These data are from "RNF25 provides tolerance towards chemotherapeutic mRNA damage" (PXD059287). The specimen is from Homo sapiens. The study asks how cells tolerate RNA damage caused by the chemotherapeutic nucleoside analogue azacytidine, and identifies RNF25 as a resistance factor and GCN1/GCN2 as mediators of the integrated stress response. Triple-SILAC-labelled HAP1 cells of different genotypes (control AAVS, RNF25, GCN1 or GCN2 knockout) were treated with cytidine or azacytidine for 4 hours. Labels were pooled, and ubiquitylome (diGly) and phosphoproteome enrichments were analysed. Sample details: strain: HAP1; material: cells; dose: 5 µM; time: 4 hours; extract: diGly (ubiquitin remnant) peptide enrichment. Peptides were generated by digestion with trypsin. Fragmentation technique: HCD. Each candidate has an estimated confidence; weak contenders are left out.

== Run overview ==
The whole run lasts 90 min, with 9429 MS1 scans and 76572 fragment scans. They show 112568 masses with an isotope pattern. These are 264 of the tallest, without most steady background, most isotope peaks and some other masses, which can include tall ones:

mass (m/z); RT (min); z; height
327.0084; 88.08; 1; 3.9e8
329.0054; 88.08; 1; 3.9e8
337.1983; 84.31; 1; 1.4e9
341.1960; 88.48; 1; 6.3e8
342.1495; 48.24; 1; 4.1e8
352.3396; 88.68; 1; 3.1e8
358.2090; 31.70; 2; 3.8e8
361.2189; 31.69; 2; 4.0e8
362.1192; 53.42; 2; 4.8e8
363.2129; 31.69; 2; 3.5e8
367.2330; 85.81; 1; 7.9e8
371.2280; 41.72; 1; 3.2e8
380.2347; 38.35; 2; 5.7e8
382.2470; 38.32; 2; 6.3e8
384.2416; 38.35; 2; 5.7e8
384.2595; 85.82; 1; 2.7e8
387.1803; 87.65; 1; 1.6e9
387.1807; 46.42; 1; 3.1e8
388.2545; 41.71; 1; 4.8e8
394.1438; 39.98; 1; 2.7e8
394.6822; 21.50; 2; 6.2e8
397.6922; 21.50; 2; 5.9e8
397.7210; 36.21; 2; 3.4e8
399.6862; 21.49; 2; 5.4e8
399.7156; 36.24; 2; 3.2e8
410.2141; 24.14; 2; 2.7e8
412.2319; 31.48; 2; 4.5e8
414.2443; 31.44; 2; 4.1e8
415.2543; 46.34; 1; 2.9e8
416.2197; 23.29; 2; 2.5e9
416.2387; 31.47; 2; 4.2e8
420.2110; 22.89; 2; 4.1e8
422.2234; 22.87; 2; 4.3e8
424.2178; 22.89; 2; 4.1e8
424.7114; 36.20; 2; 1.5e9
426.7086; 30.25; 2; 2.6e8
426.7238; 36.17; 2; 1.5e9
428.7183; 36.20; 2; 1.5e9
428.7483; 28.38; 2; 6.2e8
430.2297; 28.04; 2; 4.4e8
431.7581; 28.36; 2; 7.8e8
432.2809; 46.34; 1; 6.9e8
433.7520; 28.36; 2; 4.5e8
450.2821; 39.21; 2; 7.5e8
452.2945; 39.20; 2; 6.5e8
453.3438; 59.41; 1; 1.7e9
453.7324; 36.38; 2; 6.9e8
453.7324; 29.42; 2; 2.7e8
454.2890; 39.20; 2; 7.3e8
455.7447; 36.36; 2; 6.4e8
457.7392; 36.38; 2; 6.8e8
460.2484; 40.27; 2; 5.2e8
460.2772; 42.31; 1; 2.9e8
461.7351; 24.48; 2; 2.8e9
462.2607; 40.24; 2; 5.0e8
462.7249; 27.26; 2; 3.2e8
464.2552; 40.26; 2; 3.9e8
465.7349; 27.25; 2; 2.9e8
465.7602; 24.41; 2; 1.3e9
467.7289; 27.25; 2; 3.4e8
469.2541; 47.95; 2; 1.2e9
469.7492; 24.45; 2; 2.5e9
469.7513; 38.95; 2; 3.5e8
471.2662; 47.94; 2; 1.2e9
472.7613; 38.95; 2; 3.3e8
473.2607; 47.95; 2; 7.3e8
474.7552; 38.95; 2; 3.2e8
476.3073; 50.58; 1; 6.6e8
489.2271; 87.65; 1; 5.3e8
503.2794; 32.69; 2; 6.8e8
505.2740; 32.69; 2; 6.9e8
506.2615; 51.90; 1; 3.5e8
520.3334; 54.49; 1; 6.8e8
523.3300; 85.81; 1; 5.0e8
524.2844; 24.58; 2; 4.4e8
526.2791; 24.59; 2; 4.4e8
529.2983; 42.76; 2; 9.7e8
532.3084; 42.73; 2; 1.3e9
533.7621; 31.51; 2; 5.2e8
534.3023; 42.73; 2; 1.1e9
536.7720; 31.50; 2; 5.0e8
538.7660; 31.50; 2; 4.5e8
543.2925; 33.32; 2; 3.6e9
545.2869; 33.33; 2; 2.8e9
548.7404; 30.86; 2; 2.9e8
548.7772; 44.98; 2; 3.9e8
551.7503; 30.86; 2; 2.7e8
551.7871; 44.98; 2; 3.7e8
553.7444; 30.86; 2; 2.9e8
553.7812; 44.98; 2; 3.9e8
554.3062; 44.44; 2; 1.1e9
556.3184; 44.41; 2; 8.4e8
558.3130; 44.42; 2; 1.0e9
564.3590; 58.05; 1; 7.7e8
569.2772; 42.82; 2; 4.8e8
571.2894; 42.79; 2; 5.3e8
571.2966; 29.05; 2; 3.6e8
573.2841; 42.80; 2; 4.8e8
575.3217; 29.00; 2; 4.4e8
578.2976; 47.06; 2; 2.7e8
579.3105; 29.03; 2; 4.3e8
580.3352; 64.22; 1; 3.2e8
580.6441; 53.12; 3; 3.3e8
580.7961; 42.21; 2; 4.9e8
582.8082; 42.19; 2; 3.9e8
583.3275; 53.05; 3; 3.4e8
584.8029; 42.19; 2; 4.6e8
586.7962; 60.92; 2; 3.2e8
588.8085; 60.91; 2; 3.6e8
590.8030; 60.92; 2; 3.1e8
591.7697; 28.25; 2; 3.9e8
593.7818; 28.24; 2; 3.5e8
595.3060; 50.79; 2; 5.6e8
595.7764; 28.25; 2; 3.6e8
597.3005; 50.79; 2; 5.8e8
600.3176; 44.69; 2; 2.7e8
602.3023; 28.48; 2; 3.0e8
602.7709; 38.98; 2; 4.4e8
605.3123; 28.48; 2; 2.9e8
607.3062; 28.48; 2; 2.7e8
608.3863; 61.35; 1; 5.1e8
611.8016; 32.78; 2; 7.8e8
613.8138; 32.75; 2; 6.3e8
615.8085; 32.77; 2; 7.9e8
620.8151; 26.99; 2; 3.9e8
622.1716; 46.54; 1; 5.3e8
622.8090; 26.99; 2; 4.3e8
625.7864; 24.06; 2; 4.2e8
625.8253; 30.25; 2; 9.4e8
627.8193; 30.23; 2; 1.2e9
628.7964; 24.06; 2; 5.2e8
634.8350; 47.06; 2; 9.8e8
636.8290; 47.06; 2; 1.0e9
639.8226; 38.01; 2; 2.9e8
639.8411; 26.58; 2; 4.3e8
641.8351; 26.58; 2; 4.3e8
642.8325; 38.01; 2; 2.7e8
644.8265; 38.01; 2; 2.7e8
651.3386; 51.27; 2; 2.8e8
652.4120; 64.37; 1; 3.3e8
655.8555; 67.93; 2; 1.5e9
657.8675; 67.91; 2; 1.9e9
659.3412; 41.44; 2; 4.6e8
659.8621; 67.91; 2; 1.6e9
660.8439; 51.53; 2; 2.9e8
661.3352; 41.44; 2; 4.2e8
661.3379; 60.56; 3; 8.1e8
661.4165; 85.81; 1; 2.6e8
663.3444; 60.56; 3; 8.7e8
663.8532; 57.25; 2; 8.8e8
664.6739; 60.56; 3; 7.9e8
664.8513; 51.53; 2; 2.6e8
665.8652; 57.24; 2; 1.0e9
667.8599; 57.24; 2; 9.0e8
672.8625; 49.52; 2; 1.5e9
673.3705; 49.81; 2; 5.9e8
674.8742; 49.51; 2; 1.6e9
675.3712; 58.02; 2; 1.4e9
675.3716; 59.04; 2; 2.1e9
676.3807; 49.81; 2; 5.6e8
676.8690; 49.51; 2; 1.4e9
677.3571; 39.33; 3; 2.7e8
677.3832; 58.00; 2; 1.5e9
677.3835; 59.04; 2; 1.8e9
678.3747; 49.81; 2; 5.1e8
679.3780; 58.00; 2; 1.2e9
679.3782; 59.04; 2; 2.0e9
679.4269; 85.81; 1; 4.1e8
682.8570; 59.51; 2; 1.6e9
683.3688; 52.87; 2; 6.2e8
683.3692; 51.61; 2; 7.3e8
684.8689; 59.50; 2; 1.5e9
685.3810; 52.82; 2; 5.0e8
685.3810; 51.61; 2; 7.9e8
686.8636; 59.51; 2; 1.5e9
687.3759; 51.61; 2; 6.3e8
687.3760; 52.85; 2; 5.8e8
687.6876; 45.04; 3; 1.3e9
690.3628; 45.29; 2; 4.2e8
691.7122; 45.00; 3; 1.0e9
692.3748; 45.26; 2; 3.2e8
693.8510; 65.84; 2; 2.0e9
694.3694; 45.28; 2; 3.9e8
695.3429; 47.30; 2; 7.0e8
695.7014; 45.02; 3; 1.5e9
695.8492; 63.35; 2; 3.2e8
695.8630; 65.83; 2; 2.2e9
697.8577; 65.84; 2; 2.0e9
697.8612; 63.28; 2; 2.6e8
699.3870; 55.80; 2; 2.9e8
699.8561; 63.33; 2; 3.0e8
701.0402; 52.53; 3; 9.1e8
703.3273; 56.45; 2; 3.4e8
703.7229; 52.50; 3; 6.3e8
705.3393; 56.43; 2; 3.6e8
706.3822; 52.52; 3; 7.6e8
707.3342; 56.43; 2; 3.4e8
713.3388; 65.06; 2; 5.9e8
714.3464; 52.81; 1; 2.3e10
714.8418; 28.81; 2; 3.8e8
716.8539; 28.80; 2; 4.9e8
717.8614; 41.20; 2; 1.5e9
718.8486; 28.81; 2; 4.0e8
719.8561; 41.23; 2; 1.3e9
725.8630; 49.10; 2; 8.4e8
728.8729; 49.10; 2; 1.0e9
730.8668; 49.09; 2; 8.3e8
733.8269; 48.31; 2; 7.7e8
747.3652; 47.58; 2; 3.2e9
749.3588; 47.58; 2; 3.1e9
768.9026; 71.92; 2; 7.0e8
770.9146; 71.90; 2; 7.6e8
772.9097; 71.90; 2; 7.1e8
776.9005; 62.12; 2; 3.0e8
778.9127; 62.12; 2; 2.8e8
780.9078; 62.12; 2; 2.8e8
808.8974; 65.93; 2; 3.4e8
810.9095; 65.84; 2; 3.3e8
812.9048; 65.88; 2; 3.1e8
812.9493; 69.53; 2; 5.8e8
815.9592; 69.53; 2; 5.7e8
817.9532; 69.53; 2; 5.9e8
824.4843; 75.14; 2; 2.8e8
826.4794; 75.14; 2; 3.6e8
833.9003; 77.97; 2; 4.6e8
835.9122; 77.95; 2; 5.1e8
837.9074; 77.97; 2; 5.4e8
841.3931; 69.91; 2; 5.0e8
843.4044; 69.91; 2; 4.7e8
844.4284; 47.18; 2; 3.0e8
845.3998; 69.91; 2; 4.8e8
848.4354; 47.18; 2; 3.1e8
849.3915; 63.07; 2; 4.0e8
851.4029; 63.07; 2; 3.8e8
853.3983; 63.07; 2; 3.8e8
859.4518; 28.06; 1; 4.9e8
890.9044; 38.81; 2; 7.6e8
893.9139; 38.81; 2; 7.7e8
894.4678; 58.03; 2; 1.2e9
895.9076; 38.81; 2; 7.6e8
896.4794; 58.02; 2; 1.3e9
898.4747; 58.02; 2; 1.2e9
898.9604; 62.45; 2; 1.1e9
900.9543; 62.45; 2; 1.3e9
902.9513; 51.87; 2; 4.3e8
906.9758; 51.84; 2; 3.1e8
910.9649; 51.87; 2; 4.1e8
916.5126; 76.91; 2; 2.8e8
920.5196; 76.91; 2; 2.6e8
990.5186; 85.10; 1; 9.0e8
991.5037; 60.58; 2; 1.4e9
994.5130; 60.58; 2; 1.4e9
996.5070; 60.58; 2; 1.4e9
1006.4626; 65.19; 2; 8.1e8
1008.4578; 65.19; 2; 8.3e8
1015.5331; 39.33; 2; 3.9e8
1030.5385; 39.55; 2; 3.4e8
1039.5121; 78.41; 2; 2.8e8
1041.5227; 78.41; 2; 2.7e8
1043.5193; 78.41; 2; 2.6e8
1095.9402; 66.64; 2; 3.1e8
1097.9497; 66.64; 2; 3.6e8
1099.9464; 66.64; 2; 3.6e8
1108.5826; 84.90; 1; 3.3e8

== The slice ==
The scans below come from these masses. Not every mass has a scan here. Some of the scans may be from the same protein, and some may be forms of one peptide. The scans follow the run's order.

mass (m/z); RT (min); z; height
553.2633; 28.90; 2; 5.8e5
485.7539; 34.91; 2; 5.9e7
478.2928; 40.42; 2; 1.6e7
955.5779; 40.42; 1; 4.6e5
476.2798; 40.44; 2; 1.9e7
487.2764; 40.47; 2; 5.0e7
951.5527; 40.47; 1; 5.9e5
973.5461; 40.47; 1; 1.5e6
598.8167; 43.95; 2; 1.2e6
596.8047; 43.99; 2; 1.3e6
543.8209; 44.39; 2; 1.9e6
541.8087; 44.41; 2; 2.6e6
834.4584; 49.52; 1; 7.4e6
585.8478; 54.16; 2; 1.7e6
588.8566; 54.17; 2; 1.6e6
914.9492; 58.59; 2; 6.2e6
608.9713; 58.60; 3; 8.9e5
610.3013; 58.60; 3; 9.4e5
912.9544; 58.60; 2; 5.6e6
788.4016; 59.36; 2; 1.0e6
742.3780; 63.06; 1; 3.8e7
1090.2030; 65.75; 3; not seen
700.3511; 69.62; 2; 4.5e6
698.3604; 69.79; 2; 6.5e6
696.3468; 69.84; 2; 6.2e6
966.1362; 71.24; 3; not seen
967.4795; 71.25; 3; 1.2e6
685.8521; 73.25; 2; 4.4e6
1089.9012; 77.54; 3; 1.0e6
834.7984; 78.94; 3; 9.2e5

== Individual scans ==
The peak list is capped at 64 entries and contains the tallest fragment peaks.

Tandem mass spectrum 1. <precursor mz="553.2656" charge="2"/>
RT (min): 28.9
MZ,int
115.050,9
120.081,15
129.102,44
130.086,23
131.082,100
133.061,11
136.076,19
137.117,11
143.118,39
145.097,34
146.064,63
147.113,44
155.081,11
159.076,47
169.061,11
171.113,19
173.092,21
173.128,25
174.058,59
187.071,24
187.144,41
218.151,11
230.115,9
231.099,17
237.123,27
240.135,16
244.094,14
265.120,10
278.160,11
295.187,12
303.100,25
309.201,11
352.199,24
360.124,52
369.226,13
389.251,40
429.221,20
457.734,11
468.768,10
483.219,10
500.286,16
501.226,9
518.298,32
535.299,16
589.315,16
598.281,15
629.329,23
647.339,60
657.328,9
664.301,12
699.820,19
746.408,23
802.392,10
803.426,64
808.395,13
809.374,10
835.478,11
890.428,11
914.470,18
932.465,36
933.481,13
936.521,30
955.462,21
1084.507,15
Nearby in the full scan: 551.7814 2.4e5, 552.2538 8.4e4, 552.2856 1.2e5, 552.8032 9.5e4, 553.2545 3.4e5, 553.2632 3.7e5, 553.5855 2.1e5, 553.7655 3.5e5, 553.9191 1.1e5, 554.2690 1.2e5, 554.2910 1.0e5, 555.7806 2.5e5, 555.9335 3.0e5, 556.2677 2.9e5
Peptide: (ac)-MEGVEEK(gg)K, probability 0.99
Labelled peaks:
- 129.102: y1-18
- 130.086: y1-17
- 146.064: a1
- 147.113: y1
- 174.058: b1
- 303.100: b2
- 360.124: b3
- 389.251: y2
- 457.734: y7-18(2+)
- 500.286: y3-18
- 518.298: y3
- 629.329: y4-18
- 647.339: y4
- 746.408: y5
- 803.426: y6
- 914.470: y7-18
- 932.465: y7

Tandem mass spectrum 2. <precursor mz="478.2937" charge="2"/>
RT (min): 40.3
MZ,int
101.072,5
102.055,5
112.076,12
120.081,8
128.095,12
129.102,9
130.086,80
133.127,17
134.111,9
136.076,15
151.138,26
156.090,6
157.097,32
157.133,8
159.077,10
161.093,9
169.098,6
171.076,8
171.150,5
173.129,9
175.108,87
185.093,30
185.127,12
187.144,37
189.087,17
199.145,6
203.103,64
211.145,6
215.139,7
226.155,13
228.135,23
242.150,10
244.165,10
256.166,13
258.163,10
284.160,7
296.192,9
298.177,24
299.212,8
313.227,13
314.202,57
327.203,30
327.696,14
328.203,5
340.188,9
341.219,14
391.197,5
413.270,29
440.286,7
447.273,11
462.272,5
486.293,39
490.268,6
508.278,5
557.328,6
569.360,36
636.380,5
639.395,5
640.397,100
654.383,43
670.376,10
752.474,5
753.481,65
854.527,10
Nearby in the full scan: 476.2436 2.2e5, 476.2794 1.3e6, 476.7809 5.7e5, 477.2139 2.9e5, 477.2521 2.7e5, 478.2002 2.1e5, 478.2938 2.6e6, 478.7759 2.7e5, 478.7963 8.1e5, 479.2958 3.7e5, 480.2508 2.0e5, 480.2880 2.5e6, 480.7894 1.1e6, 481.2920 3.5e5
Peptide: TITLNVYK(+4), probability 0.99
Labelled peaks:
- 133.127: y1-18
- 134.111: y1-17
- 136.076: immonium Y
- 151.138: y1
- 187.144: a2
- 215.139: b2
- 296.192: y2-18
- 298.177: b3-18
- 314.202: y2
- 327.203: internal LNV
- 413.270: y3
- 490.268: internal LNVY
- 640.397: y5
- 854.527: y7

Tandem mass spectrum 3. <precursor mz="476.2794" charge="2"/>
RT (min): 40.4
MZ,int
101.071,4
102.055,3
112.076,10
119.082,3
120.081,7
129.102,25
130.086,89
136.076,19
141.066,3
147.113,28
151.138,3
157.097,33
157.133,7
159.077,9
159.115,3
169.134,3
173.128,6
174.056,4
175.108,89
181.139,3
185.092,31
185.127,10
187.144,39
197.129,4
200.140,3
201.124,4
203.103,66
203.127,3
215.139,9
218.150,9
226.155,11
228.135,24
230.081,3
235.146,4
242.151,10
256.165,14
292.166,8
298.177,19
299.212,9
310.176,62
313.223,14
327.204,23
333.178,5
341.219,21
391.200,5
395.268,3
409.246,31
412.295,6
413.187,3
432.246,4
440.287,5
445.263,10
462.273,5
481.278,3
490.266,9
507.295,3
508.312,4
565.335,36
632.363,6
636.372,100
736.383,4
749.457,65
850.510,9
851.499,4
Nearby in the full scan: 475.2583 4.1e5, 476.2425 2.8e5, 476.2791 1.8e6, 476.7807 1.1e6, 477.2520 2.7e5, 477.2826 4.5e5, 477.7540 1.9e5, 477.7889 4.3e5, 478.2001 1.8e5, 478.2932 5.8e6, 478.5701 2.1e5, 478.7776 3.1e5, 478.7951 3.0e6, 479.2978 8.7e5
Relative to scan 2, the neutral mass is about 4.03 Da lighter. The peaks in common include scan 2's b2. Moved by the same mass: scan 2's y1 to 147.113, y2 to 310.176, y3 to 409.246, y5 to 636.372, y7 to 850.510.
Peptide: TITLNVYK, probability 0.99
Labelled peaks:
- 129.102: y1-18
- 130.086: y1-17
- 136.076: immonium Y
- 147.113: y1
- 187.144: a2
- 197.129: b2-18
- 215.139: b2
- 292.166: y2-18
- 298.177: b3-18
- 310.176: y2
- 327.204: internal LNV
- 409.246: y3
- 490.266: internal LNVY
- 636.372: y5
- 850.510: y7

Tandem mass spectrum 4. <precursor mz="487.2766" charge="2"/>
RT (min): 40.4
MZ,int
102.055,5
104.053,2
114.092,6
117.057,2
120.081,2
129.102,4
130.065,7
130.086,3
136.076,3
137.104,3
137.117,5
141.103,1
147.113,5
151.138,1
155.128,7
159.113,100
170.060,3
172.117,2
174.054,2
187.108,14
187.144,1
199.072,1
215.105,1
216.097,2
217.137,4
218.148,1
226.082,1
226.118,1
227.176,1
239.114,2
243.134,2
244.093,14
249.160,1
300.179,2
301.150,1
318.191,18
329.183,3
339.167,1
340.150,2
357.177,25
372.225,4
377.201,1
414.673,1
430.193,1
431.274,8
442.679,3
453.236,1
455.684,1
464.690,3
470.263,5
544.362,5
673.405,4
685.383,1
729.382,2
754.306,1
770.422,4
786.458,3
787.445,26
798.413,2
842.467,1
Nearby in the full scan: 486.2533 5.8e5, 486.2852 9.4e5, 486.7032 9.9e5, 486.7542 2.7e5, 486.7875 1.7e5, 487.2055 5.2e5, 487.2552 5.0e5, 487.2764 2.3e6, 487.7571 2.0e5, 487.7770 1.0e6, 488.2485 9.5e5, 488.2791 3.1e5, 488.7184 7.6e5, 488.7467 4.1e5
Peptide: SVNELIYK(+8), probability 0.99
Labelled peaks:
- 102.055: immonium E
- 136.076: immonium Y
- 137.117: y1-18
- 155.128: y1
- 159.113: a2
- 187.108: b2
- 216.097: internal NE-28
- 226.082: internal NE-18
- 227.176: internal LI
- 243.134: internal EL
- 244.093: internal NE
- 300.179: y2-18
- 301.150: b3
- 318.191: y2
- 339.167: internal NEL-18
- 357.177: internal NEL
- 430.193: b4
- 431.274: y3
- 470.263: internal NELI
- 544.362: y4
- 673.405: y5
- 770.422: y6-17
- 787.445: y6

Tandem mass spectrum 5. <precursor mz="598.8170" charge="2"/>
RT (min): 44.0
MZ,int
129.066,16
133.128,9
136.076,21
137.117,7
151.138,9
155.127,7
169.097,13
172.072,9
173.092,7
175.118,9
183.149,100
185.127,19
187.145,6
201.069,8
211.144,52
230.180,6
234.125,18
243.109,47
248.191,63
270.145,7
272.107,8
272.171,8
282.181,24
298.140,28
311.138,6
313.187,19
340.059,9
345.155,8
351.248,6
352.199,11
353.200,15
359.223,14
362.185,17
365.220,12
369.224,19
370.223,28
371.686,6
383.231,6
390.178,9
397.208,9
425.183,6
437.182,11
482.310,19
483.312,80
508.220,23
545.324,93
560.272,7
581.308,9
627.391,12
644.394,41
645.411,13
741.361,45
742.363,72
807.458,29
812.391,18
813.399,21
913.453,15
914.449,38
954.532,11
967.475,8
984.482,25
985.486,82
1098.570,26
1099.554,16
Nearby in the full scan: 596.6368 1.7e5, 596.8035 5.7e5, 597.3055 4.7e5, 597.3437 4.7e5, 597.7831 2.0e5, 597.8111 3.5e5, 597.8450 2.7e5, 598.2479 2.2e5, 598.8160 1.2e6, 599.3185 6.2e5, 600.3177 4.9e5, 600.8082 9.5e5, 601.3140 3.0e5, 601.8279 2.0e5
Peptide: AGNFYVPAEPK(+4), probability 0.99
Labelled peaks:
- 129.066: b2
- 133.128: y1-18
- 136.076: immonium Y
- 151.138: y1
- 230.180: y2-18
- 243.109: b3
- 248.191: y2
- 298.140: internal PAE
- 359.223: y3-18
- 362.185: a4
- 390.178: b4
- 397.208: internal VPAE
- 425.183: internal NFY
- 545.324: y5
- 644.394: y6
- 807.458: y7
- 954.532: y8

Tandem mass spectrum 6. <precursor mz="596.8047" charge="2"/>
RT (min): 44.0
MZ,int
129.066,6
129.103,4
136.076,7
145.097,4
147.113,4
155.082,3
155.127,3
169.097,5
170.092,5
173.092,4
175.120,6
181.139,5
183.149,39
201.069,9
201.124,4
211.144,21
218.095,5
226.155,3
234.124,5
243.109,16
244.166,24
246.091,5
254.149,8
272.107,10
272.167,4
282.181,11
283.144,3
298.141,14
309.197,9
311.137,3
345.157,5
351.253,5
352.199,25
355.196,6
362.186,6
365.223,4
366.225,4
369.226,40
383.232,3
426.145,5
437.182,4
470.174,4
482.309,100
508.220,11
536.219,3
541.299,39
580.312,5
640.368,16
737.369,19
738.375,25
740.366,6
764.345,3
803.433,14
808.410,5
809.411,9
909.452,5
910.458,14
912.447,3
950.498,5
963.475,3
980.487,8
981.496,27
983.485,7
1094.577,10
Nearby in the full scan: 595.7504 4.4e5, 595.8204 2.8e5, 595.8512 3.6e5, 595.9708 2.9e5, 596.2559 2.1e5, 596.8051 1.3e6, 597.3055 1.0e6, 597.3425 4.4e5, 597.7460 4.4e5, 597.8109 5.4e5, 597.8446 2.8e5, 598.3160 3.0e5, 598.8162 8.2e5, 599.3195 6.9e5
Against scan 5, the neutral mass is about 4.02 Da lighter. The peaks in common include scan 5's b2 and b3. Shifted by that mass: that scan's y1 to 147.113, y2 to 244.166, y5 to 541.299, y6 to 640.368, y7 to 803.433.
Peptide: AGNFYVPAEPK, probability 0.99
Labelled peaks:
- 129.066: b2
- 129.103: y1-18
- 136.076: immonium Y
- 147.113: y1
- 226.155: y2-18
- 243.109: b3
- 244.166: y2
- 355.196: y3-18
- 536.219: b5-17
- 541.299: y5
- 640.368: y6
- 803.433: y7
- 950.498: y8

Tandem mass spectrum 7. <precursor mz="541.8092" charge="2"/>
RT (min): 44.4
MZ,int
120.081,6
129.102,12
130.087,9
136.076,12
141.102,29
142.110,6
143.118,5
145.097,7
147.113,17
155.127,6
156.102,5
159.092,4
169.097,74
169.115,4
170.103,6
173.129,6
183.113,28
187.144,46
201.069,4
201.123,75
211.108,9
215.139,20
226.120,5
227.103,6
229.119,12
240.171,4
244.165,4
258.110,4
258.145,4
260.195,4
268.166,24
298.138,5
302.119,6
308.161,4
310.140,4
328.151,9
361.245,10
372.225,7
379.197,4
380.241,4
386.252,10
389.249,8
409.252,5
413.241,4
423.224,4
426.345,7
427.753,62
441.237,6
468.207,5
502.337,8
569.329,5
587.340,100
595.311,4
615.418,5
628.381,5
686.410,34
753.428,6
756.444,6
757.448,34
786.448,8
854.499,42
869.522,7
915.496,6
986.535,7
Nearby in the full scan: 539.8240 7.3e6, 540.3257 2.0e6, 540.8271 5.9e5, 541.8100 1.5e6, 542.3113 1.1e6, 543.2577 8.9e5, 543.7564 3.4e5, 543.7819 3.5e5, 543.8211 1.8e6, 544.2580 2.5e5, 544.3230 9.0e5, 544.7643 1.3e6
Peptide: EVPAVPETLK, probability 0.99
Labelled peaks:
- 129.102: y1-18
- 130.087: y1-17
- 141.102: internal PA-28
- 147.113: y1
- 169.097: internal PA
- 187.144: internal TL-28
- 201.123: a2
- 211.108: b2-18
- 215.139: internal TL
- 227.103: internal PE
- 229.119: b2
- 260.195: y2
- 268.166: internal VPA
- 308.161: b3-18
- 310.140: internal PET-18
- 328.151: internal PET
- 361.245: y3
- 379.197: b4-18
- 427.753: y8(2+)
- 441.237: internal PETL
- 569.329: y5-18
- 587.340: y5
- 595.311: internal PAVPET
- 686.410: y6
- 757.448: y7
- 854.499: y8

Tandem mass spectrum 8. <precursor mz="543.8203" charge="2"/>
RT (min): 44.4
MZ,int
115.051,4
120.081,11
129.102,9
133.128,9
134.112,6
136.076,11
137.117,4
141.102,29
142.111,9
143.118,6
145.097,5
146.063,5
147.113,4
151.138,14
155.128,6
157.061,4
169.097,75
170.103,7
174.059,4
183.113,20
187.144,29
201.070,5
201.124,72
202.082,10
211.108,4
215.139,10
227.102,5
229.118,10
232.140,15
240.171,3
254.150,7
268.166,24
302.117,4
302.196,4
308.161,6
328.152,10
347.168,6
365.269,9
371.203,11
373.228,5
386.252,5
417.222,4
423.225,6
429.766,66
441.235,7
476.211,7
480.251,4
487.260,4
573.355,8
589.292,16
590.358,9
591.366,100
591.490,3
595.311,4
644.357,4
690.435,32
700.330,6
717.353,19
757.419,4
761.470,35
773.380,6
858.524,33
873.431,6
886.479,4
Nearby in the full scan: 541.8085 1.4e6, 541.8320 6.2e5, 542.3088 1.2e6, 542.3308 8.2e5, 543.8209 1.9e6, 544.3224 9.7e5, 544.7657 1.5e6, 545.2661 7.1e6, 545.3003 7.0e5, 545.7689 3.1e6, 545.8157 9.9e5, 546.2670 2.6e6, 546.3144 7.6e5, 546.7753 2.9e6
Against scan 7, this peptide measures about 4.02 Da heavier. Shared peaks include scan 7's b2. Shifted by that mass: scan 7's y1 to 151.138, y3 to 365.269, y5 to 591.366, y6 to 690.435, y7 to 761.470.
Peptide: EVPAVPETLK(+4), probability 0.99
Labelled peaks:
- 133.128: y1-18
- 134.112: y1-17
- 141.102: internal PA-28
- 151.138: y1
- 169.097: internal PA
- 170.103: internal PA isotope
- 187.144: internal TL-28
- 201.124: a2
- 211.108: b2-18
- 215.139: internal TL
- 227.102: internal PE
- 229.118: b2
- 268.166: internal VPA
- 308.161: b3-18
- 328.152: internal PET
- 365.269: y3
- 429.766: y8(2+)
- 441.235: internal PETL
- 573.355: y5-18
- 591.366: y5
- 595.311: internal PAVPET
- 690.435: y6
- 761.470: y7
- 858.524: y8

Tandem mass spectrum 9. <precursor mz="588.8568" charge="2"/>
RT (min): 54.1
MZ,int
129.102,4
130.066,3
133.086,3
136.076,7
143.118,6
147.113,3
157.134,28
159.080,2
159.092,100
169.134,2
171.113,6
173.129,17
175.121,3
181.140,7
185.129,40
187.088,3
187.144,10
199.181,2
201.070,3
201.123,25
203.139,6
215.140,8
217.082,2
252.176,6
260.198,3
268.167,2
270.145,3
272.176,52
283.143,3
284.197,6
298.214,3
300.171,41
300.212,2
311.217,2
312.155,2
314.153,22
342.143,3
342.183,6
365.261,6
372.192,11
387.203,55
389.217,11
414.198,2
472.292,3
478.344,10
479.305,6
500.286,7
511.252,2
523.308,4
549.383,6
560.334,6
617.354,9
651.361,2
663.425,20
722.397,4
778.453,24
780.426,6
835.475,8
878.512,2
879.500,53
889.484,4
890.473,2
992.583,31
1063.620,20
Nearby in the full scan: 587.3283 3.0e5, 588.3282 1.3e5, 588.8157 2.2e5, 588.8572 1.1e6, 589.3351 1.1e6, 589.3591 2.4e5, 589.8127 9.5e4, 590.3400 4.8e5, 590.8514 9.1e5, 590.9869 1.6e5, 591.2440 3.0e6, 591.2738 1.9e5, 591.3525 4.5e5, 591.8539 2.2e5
Peptide: IALTDNALIAR(+6), probability 0.99
Labelled peaks:
- 157.134: a2
- 181.140: y1
- 185.129: b2
- 252.176: y2
- 298.214: b3
- 365.261: y3
- 414.198: internal DNAL
- 478.344: y4
- 523.308: y10-18(2+)
- 549.383: y5
- 663.425: y6
- 778.453: y7
- 879.500: y8
- 992.583: y9
- 1063.620: y10

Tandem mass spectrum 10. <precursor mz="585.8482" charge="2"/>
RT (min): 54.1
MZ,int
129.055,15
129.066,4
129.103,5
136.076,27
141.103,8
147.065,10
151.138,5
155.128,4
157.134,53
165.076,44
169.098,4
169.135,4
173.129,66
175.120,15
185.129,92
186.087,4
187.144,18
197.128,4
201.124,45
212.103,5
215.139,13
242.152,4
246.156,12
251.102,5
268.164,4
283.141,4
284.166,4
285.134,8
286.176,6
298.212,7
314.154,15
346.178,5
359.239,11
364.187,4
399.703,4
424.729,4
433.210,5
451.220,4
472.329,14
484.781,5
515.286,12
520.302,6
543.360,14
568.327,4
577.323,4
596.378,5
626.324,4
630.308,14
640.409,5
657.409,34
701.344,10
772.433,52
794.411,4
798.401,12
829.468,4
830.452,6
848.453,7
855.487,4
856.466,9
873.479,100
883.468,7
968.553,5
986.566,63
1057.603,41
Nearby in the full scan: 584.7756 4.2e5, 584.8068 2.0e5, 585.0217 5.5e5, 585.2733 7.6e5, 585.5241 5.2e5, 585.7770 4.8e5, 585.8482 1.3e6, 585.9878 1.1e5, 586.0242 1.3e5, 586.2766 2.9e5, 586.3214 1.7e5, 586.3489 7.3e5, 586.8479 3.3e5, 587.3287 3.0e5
Relative to scan 9, the neutral mass is about 6.02 Da lighter. Shared peaks include scan 9's b2 and b3. Shifted by that mass: that scan's y1 to 175.120, y2 to 246.156, y3 to 359.239, y4 to 472.329, y5 to 543.360.
Peptide: IALTDNALIAR, probability 0.99
Labelled peaks:
- 157.134: a2
- 175.120: y1
- 185.129: b2
- 186.087: internal NA
- 187.144: internal LT-28
- 197.128: internal LT-18
- 215.139: internal LT
- 246.156: y2
- 268.164: internal ALT-18
- 286.176: internal ALT
- 298.212: b3
- 359.239: y3
- 472.329: y4
- 484.781: y9-18(2+)
- 520.302: y10-18(2+)
- 543.360: y5
- 657.409: y6
- 772.433: y7
- 873.479: y8
- 968.553: y9-18
- 986.566: y9
- 1057.603: y10

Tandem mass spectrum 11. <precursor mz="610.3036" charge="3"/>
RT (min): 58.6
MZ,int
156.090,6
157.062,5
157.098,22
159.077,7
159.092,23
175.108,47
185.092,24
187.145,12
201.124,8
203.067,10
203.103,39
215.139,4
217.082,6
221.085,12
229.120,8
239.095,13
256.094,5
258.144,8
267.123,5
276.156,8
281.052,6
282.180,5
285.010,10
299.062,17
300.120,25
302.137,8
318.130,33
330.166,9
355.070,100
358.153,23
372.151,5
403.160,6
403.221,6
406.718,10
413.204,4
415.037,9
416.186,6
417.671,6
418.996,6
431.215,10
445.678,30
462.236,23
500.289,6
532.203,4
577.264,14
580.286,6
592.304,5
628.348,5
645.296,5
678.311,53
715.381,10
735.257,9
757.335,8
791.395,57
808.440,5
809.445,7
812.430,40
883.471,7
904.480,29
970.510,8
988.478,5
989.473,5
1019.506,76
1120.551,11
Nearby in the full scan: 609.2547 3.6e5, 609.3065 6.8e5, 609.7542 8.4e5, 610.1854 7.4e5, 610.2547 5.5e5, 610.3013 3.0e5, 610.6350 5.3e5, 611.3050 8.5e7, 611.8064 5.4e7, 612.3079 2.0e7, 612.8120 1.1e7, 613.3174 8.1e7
Peptide: SDVASVNWSAPSQAFPR(+10), probability 0.90
Labelled peaks:
- 159.092: immonium W
- 203.067: b2
- 282.180: y2
- 302.137: b3
- 406.718: y7(2+)
- 500.289: y4
- 628.348: y5
- 715.381: y6
- 812.430: y7
- 883.471: y8
- 970.510: y9

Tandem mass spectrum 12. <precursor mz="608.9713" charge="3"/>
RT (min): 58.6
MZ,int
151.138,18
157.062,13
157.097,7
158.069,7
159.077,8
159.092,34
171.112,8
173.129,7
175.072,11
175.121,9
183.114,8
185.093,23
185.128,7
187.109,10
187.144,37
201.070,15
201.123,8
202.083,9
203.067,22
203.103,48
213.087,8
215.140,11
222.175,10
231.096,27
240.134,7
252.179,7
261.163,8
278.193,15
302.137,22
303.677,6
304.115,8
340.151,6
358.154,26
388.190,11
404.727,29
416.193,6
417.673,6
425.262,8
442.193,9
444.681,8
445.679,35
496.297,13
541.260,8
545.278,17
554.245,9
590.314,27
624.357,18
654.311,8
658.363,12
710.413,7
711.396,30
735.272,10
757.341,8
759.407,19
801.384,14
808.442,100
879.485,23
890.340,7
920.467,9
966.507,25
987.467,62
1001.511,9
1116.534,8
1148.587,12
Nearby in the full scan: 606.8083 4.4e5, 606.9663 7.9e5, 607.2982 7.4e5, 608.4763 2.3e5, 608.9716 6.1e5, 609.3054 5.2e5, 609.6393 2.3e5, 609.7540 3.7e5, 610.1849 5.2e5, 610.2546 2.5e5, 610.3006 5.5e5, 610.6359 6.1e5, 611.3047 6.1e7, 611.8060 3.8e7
Compared with scan 11, the neutral mass is about 4.00 Da lighter. Shared peaks include scan 11's b2 and b3. Shifted by that mass, divided by the ion's charge: scan 11's y4 to 496.297, y5 to 624.357, y6 to 711.396, y7 to 808.442, y7(2+) to 404.727.
Peptide: SDVASVNWSAPSQAFPR(+6), probability 0.99
Labelled peaks:
- 159.092: immonium W
- 175.072: a2
- 203.067: b2
- 261.163: y2-17
- 278.193: y2
- 302.137: b3
- 404.727: y7(2+)
- 425.262: y3
- 442.193: b5-18
- 496.297: y4
- 541.260: b6-18
- 624.357: y5
- 711.396: y6
- 808.442: y7
- 879.485: y8
- 966.507: y9

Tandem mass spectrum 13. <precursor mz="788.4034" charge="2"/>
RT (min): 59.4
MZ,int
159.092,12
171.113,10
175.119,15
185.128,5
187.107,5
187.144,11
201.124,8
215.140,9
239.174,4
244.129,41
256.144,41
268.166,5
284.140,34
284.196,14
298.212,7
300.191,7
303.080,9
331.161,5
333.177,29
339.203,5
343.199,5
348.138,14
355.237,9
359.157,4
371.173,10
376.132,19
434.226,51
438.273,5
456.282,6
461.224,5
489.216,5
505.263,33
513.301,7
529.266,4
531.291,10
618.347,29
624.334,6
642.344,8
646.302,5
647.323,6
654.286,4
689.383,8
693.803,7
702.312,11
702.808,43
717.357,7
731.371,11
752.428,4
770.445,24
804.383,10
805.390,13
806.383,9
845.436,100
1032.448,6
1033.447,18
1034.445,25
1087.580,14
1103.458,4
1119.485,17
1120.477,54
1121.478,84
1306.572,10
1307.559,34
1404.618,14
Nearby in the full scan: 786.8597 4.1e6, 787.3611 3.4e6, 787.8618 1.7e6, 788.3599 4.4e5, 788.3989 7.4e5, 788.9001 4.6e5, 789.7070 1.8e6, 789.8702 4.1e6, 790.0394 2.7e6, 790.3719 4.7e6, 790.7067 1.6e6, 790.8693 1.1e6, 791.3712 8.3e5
Peptide: C[+125.0477]FIK[+114.0429]PTETLER, probability 0.90
Labelled peaks:
- 175.119: y1
- 348.138: a2
- 376.132: b2
- 461.224: a3
- 489.216: b3
- 845.436: y7
- 1087.580: y8

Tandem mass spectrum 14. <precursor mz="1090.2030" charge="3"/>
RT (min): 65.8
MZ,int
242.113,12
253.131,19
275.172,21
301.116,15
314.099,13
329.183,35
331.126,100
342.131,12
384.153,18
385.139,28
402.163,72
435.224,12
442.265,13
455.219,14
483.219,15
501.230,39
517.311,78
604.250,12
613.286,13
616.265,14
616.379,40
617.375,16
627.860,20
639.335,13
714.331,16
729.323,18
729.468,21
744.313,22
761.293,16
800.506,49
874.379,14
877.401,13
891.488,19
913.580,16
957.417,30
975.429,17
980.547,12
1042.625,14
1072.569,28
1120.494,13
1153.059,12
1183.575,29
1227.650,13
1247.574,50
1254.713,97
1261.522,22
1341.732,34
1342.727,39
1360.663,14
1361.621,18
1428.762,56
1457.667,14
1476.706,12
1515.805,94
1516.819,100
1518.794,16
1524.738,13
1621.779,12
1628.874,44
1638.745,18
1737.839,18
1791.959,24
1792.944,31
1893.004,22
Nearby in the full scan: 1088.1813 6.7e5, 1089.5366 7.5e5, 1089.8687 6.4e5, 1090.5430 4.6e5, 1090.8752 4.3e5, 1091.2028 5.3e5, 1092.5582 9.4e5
Peptide: TNDAVDGATESAELTYISSSPDEIALVK(gg)GAK isolated at M+2, probability 0.99
Labelled peaks:
- 275.172: y3
- 301.116: internal NDA
- 314.099: b3-17
- 331.126: b3
- 342.131: internal PDE
- 384.153: b4-18
- 385.139: b4-17
- 402.163: b4
- 483.219: b5-18
- 501.230: b5
- 517.311: y4
- 616.265: b6
- 616.379: y5
- 627.860: y11(2+)
- 639.335: internal PDEIAL
- 729.468: y6
- 744.313: b8
- 800.506: y7
- 913.580: y8
- 1042.625: y9
- 1254.713: y11
- 1261.522: b13
- 1341.732: y12
- 1342.727: y12 isotope
- 1428.762: y13
- 1457.667: b15-18
- 1515.805: y14
- 1516.819: y14 isotope
- 1628.874: y15
- 1638.745: b16
- 1791.959: y16
- 1893.004: y17

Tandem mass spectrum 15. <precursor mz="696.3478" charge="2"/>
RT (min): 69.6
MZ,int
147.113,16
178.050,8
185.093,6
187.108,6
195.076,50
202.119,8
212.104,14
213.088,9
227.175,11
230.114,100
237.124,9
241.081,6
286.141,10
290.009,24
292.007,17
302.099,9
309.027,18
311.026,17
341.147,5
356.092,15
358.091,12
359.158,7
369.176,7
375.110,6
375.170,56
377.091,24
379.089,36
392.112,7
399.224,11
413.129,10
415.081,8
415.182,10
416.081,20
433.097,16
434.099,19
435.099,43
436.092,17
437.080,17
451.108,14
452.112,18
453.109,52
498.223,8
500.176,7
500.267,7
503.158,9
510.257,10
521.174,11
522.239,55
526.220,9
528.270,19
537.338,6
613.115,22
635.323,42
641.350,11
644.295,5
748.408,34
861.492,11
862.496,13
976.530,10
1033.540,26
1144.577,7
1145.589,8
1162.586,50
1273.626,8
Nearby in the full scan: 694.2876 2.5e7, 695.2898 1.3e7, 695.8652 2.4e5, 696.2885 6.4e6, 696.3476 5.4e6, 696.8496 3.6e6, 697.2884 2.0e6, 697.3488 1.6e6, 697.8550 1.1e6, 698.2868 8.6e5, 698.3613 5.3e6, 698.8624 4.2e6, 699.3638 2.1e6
Peptide: TQEGDILLFC[+125.0477]K, probability 0.90
Labelled peaks:
- 147.113: y1
- 202.119: a2
- 212.104: b2-18
- 213.088: b2-17
- 227.175: internal IL
- 230.114: b2
- 286.141: internal GDI
- 302.099: internal EGD
- 341.147: b3-18
- 359.158: b3
- 375.170: y2
- 399.224: internal GDIL
- 415.182: internal EGDI
- 522.239: y3
- 635.323: y4
- 644.295: b6
- 748.408: y5
- 861.492: y6
- 1033.540: y8
- 1144.577: y9-18
- 1145.589: y9-18 isotope
- 1162.586: y9
- 1273.626: y10-17

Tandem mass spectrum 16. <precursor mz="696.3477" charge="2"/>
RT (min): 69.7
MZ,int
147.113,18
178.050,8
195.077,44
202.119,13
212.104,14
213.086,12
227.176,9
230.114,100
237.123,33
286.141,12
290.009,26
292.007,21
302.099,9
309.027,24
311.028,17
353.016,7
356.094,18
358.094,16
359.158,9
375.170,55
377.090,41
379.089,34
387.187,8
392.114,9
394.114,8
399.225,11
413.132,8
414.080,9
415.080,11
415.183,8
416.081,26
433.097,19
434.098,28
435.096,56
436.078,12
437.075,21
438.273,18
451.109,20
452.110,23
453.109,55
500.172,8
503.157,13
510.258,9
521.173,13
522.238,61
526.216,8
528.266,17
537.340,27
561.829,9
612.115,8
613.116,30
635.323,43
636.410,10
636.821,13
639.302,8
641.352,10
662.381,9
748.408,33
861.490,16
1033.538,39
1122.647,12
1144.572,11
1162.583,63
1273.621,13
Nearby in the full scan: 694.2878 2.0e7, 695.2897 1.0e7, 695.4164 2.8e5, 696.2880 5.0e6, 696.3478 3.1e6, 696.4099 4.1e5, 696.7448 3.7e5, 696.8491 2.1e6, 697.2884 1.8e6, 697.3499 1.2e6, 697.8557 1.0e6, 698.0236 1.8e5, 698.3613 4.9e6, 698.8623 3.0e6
Same precursor as scan 15 and at about the same time. Shared peaks include scan 15's y1, y2, y3, y4, y5, y6, y8 and y9.
Peptide: TQEGDILLFC[+125.0477]K, probability 0.90
Labelled peaks:
- 147.113: y1
- 202.119: a2
- 212.104: b2-18
- 213.086: b2-17
- 230.114: b2
- 286.141: internal GDI
- 302.099: internal EGD
- 359.158: b3
- 375.170: y2
- 399.225: internal GDIL
- 415.183: internal EGDI
- 522.238: y3
- 635.323: y4
- 636.821: y10-18(2+)
- 748.408: y5
- 861.490: y6
- 1033.538: y8
- 1144.572: y9-18
- 1162.583: y9
- 1273.621: y10-17

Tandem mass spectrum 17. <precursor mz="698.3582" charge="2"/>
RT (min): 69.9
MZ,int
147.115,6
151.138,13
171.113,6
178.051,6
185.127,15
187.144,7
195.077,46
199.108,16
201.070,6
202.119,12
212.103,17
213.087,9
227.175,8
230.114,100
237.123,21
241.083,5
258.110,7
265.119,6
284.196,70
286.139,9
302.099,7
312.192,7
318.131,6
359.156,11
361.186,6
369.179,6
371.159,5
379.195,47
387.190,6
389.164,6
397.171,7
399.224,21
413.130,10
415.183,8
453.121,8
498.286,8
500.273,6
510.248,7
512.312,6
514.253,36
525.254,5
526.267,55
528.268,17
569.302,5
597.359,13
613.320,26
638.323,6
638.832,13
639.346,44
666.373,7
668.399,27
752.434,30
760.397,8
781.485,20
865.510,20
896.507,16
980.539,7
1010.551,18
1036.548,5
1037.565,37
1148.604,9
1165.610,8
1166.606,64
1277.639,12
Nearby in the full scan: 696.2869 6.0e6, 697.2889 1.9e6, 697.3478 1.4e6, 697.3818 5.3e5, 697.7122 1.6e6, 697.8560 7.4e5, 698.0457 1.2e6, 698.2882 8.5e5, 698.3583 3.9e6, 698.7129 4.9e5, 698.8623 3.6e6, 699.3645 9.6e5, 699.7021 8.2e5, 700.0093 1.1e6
Compared with scan 15, the neutral mass is about 4.02 Da heavier. Recurring here: that scan's b2 and b3. Moved by the same mass: that scan's y1 to 151.138, y2 to 379.195, y3 to 526.267, y4 to 639.346, y5 to 752.434.
Peptide: TQEGDILLFC[+125.0477]K[+4.0251], probability 0.90
Labelled peaks:
- 151.138: y1
- 202.119: a2
- 212.103: b2-18
- 213.087: b2-17
- 227.175: internal IL
- 230.114: b2
- 258.110: internal QE
- 286.139: internal GDI
- 302.099: internal EGD
- 359.156: b3
- 361.186: y2-18
- 379.195: y2
- 399.224: internal GDIL
- 415.183: internal EGDI
- 526.267: y3
- 638.832: y10-18(2+)
- 639.346: y4
- 752.434: y5
- 865.510: y6
- 980.539: y7
- 1037.565: y8
- 1148.604: y9-18
- 1166.606: y9
- 1277.639: y10-17

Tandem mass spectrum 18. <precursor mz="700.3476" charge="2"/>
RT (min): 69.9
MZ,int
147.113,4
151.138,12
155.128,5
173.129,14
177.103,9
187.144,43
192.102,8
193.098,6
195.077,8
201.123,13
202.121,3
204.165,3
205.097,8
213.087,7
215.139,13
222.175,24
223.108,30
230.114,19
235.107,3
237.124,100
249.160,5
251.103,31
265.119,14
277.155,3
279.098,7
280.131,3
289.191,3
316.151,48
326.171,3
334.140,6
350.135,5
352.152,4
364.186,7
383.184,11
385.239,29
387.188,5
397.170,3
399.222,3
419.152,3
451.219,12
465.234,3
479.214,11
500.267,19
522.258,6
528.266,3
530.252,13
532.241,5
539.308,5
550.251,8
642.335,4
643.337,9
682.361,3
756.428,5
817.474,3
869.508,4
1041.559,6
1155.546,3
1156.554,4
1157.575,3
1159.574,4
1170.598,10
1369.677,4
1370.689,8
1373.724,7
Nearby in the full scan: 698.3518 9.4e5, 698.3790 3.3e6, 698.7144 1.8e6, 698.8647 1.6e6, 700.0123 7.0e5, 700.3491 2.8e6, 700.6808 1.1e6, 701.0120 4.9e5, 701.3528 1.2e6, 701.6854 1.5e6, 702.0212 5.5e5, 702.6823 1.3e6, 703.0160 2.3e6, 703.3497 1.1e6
Compared with scan 15, the neutral mass is about 8.00 Da heavier. Recurring here: that scan's b2. Moved by the same mass: that scan's y3 to 530.252, y4 to 643.337, y6 to 869.508, y8 to 1041.559, y9 to 1170.598.
Peptide: TQEGDILLFC[+125.0477]K[+8.0142], probability 0.85
Labelled peaks:
- 155.128: y1
- 202.121: a2
- 213.087: b2-17
- 230.114: b2
- 383.184: y2
- 530.252: y3
- 643.337: y4
- 756.428: y5
- 869.508: y6
- 1041.559: y8
- 1170.598: y9

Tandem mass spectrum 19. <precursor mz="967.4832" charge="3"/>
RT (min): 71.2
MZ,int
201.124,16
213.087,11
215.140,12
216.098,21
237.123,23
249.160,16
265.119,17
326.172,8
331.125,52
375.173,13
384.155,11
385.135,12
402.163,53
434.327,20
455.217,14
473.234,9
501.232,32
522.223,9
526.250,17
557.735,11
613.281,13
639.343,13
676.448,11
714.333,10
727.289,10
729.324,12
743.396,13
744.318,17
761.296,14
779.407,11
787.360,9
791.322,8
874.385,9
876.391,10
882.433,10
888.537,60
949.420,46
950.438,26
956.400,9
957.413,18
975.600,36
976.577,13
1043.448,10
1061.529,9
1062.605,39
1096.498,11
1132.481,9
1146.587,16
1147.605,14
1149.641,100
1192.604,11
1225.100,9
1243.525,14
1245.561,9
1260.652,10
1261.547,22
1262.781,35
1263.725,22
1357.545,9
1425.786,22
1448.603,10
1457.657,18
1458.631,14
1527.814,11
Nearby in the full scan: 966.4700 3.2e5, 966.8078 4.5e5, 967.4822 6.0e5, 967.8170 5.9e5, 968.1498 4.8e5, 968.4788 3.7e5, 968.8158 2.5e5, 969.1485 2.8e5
Peptide: TNDAVDGATESAELTYISSSPDEIALVK(+4), probability 0.90
Labelled peaks:
- 201.124: internal IS
- 213.087: internal PD
- 215.140: internal LT
- 216.098: b2
- 237.123: internal TY-28
- 265.119: internal TY
- 331.125: b3
- 384.155: b4-18
- 385.135: b4-17
- 402.163: b4
- 434.327: y4
- 455.217: internal PDEI
- 473.234: a5
- 501.232: b5
- 526.250: internal PDEIA
- 676.448: y6
- 727.289: b8-17
- 744.318: b8
- 888.537: y8
- 956.400: b10-18
- 1062.605: y10
- 1132.481: b12
- 1149.641: y11
- 1243.525: b13-18
- 1425.786: y13
- 1457.657: b15-18
- 1458.631: b15-17

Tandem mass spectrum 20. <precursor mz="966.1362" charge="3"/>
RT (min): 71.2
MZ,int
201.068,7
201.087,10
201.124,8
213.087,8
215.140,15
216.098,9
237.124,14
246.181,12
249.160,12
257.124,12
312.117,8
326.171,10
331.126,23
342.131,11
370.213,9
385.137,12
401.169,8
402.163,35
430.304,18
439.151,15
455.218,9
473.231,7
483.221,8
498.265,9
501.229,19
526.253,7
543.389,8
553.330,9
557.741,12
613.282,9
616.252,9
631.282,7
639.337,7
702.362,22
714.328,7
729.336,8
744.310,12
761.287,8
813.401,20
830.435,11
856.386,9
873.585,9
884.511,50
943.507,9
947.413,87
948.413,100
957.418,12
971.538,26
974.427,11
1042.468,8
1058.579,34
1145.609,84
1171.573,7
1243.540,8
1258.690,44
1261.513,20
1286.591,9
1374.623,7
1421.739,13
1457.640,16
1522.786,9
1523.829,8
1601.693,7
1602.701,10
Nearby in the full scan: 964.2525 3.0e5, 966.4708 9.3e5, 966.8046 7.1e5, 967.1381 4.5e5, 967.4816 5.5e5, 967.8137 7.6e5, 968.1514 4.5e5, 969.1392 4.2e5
Against scan 19, the neutral mass is about 4.04 Da lighter. Recurring here: that scan's b2, b3, b4, b5 and b8. Moved by the same mass: that scan's y8 to 884.511, y10 to 1058.579, y11 to 1145.609, y13 to 1421.739.
Peptide: TNDAVDGATESAELTYISSSPDEIALVK, probability 0.99
Labelled peaks:
- 201.087: internal AE
- 201.124: internal IS
- 213.087: internal PD
- 215.140: internal LT
- 216.098: b2
- 246.181: y2
- 331.126: b3
- 342.131: internal PDE
- 385.137: b4-17
- 401.169: internal DAVD
- 402.163: b4
- 430.304: y4
- 455.218: internal PDEI
- 483.221: b5-18
- 501.229: b5
- 526.253: internal PDEIA
- 543.389: y5
- 616.252: b6
- 639.337: internal PDEIAL
- 702.362: y13-18(2+)
- 744.310: b8
- 884.511: y8
- 971.538: y9
- 1058.579: y10
- 1145.609: y11
- 1258.690: y12
- 1261.513: b13
- 1374.623: b14
- 1421.739: y13
- 1457.640: b15-18
- 1522.786: y14

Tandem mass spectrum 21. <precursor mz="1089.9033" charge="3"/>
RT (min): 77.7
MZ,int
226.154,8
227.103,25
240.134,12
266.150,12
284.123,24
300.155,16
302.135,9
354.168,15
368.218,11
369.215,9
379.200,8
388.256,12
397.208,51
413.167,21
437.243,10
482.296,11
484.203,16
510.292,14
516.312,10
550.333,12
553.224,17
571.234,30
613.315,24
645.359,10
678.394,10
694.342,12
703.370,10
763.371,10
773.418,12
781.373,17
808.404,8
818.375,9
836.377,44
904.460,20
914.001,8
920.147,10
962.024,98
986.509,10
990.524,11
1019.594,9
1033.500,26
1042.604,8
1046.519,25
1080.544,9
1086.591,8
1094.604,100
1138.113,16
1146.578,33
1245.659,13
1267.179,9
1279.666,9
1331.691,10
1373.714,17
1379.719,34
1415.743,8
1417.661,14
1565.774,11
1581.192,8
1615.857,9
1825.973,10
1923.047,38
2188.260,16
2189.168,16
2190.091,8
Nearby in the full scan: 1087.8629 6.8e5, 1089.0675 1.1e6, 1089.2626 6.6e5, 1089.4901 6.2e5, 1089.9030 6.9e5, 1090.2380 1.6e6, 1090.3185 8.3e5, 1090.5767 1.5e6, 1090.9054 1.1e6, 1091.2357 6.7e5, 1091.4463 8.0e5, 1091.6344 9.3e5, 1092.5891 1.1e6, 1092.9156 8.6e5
Peptide: ADIPLPEGEASPPAPPLK(gg)QVLEMQEQLQK, probability 0.99
Labelled peaks:
- 227.103: internal PE
- 266.150: internal PPA
- 284.123: internal PEG
- 300.155: b3
- 369.215: a4
- 379.200: b4-18
- 388.256: y3
- 397.208: b4
- 413.167: internal PEGE
- 437.243: internal PLPE
- 482.296: a5
- 484.203: internal PEGEA
- 510.292: b5
- 516.312: y4
- 550.333: internal PPLK(gg)
- 571.234: internal PEGEAS
- 645.359: y5
- 678.394: internal PPLK(gg)Q
- 773.418: y6
- 904.460: y7
- 962.024: y15(2+)
- 1033.500: y8
- 1094.604: y18(2+)
- 1138.113: y19(2+)
- 1146.578: y9
- 1245.659: y10
- 1373.714: y11
- 1379.719: y24(2+)
- 1615.857: y12
- 1825.973: y14
- 1923.047: y15

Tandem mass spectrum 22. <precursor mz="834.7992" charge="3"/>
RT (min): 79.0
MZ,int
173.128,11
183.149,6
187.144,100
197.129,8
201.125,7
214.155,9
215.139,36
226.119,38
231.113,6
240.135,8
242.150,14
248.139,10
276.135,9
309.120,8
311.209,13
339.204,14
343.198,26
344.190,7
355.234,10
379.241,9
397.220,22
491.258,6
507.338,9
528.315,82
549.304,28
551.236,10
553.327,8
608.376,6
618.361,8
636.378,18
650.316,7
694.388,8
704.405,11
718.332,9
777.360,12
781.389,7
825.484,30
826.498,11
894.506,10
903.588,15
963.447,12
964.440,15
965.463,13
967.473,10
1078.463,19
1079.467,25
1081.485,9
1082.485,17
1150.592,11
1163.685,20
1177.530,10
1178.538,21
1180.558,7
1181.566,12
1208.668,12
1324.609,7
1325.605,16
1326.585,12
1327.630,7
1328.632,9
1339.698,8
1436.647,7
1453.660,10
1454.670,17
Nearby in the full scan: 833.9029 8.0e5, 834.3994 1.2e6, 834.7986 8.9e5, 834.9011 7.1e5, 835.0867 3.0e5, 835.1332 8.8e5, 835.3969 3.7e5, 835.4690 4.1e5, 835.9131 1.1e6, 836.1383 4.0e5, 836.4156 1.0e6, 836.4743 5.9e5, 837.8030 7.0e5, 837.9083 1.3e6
Peptide: QILLGPNTGLSGGMPGALPSLPGK(gg)I, probability 0.85
Labelled peaks:
- 214.155: a2
- 226.119: internal PGA
- 242.150: b2
- 339.204: internal PGAL
- 355.234: b3
- 397.220: internal PGK(gg)
- 528.315: y4
- 694.388: internal PSLPGK(gg)
- 825.484: y7
- 894.506: b9
- 1163.685: y11
- 1208.668: b13
- 1339.698: b14

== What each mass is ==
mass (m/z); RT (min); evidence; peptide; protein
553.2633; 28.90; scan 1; (ac)-MEGVEEK(gg)K; RPL7
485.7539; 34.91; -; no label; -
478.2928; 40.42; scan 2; TITLNVYK(+4); CLEC16A
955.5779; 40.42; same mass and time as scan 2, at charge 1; TITLNVYK(+4); CLEC16A
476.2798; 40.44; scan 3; TITLNVYK; CLEC16A
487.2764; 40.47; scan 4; SVNELIYK(+8); RPL7
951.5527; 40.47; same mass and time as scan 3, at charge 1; TITLNVYK; CLEC16A
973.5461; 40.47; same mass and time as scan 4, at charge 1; SVNELIYK(+8); RPL7
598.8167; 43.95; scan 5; AGNFYVPAEPK(+4); RPL7
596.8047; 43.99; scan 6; AGNFYVPAEPK; RPL7
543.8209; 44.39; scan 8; EVPAVPETLK(+4); RPL7
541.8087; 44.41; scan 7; EVPAVPETLK; RPL7
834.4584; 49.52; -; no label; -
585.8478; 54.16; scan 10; IALTDNALIAR; RPL7
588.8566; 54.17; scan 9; IALTDNALIAR(+6); RPL7
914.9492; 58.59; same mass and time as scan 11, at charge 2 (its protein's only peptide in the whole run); SDVASVNWSAPSQAFPR(+10); TBCD (rests on one peptide)
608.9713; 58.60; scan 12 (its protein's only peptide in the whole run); SDVASVNWSAPSQAFPR(+6); TBCD (rests on one peptide)
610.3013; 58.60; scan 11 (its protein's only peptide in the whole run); SDVASVNWSAPSQAFPR(+10); TBCD (rests on one peptide)
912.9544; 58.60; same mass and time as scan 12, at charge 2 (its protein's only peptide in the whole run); SDVASVNWSAPSQAFPR(+6); TBCD (rests on one peptide)
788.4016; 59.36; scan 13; C[+125.0477]FIK[+114.0429]PTETLER; CLEC16A
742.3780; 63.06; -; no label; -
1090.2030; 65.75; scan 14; TNDAVDGATESAELTYISSSPDEIALVK(gg)GAK isolated at M+2; ATP11C
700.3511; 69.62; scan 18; TQEGDILLFC[+125.0477]K[+8.0142]; ATP11C
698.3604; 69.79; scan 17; TQEGDILLFC[+125.0477]K[+4.0251]; ATP11C
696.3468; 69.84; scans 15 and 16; TQEGDILLFC[+125.0477]K; ATP11C
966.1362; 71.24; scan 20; TNDAVDGATESAELTYISSSPDEIALVK; ATP11C
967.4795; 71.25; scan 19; TNDAVDGATESAELTYISSSPDEIALVK(+4); ATP11C
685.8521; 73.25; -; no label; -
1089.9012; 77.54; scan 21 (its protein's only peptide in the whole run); ADIPLPEGEASPPAPPLK(gg)QVLEMQEQLQK; ATP6V0A2 (rests on one peptide)
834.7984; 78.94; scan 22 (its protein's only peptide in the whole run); QILLGPNTGLSGGMPGALPSLPGK(gg)I; TOMM22 (rests on one peptide)

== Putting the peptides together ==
- Scans 1, 4, 5, 6, 7, 8, 9 and 10: 5 peptides of Large ribosomal subunit protein uL30 (RPL7, P18124). These scans cover residues 1-8, 10-19, 78-88, 149-156 and 167-177 of its 248 residues.
- Scans 2, 3 and 13: 2 peptides of Protein CLEC16A (CLEC16A, Q2KHT3). These scans cover residues 192-199 and 364-374 of its 1053 residues.
- Scans 14, 15, 16, 17, 18, 19 and 20: 3 peptides of Phospholipid-transporting ATPase IG (ATP11C, Q8NB49). These scans cover residues 479-509 and 556-566 of its 1132 residues.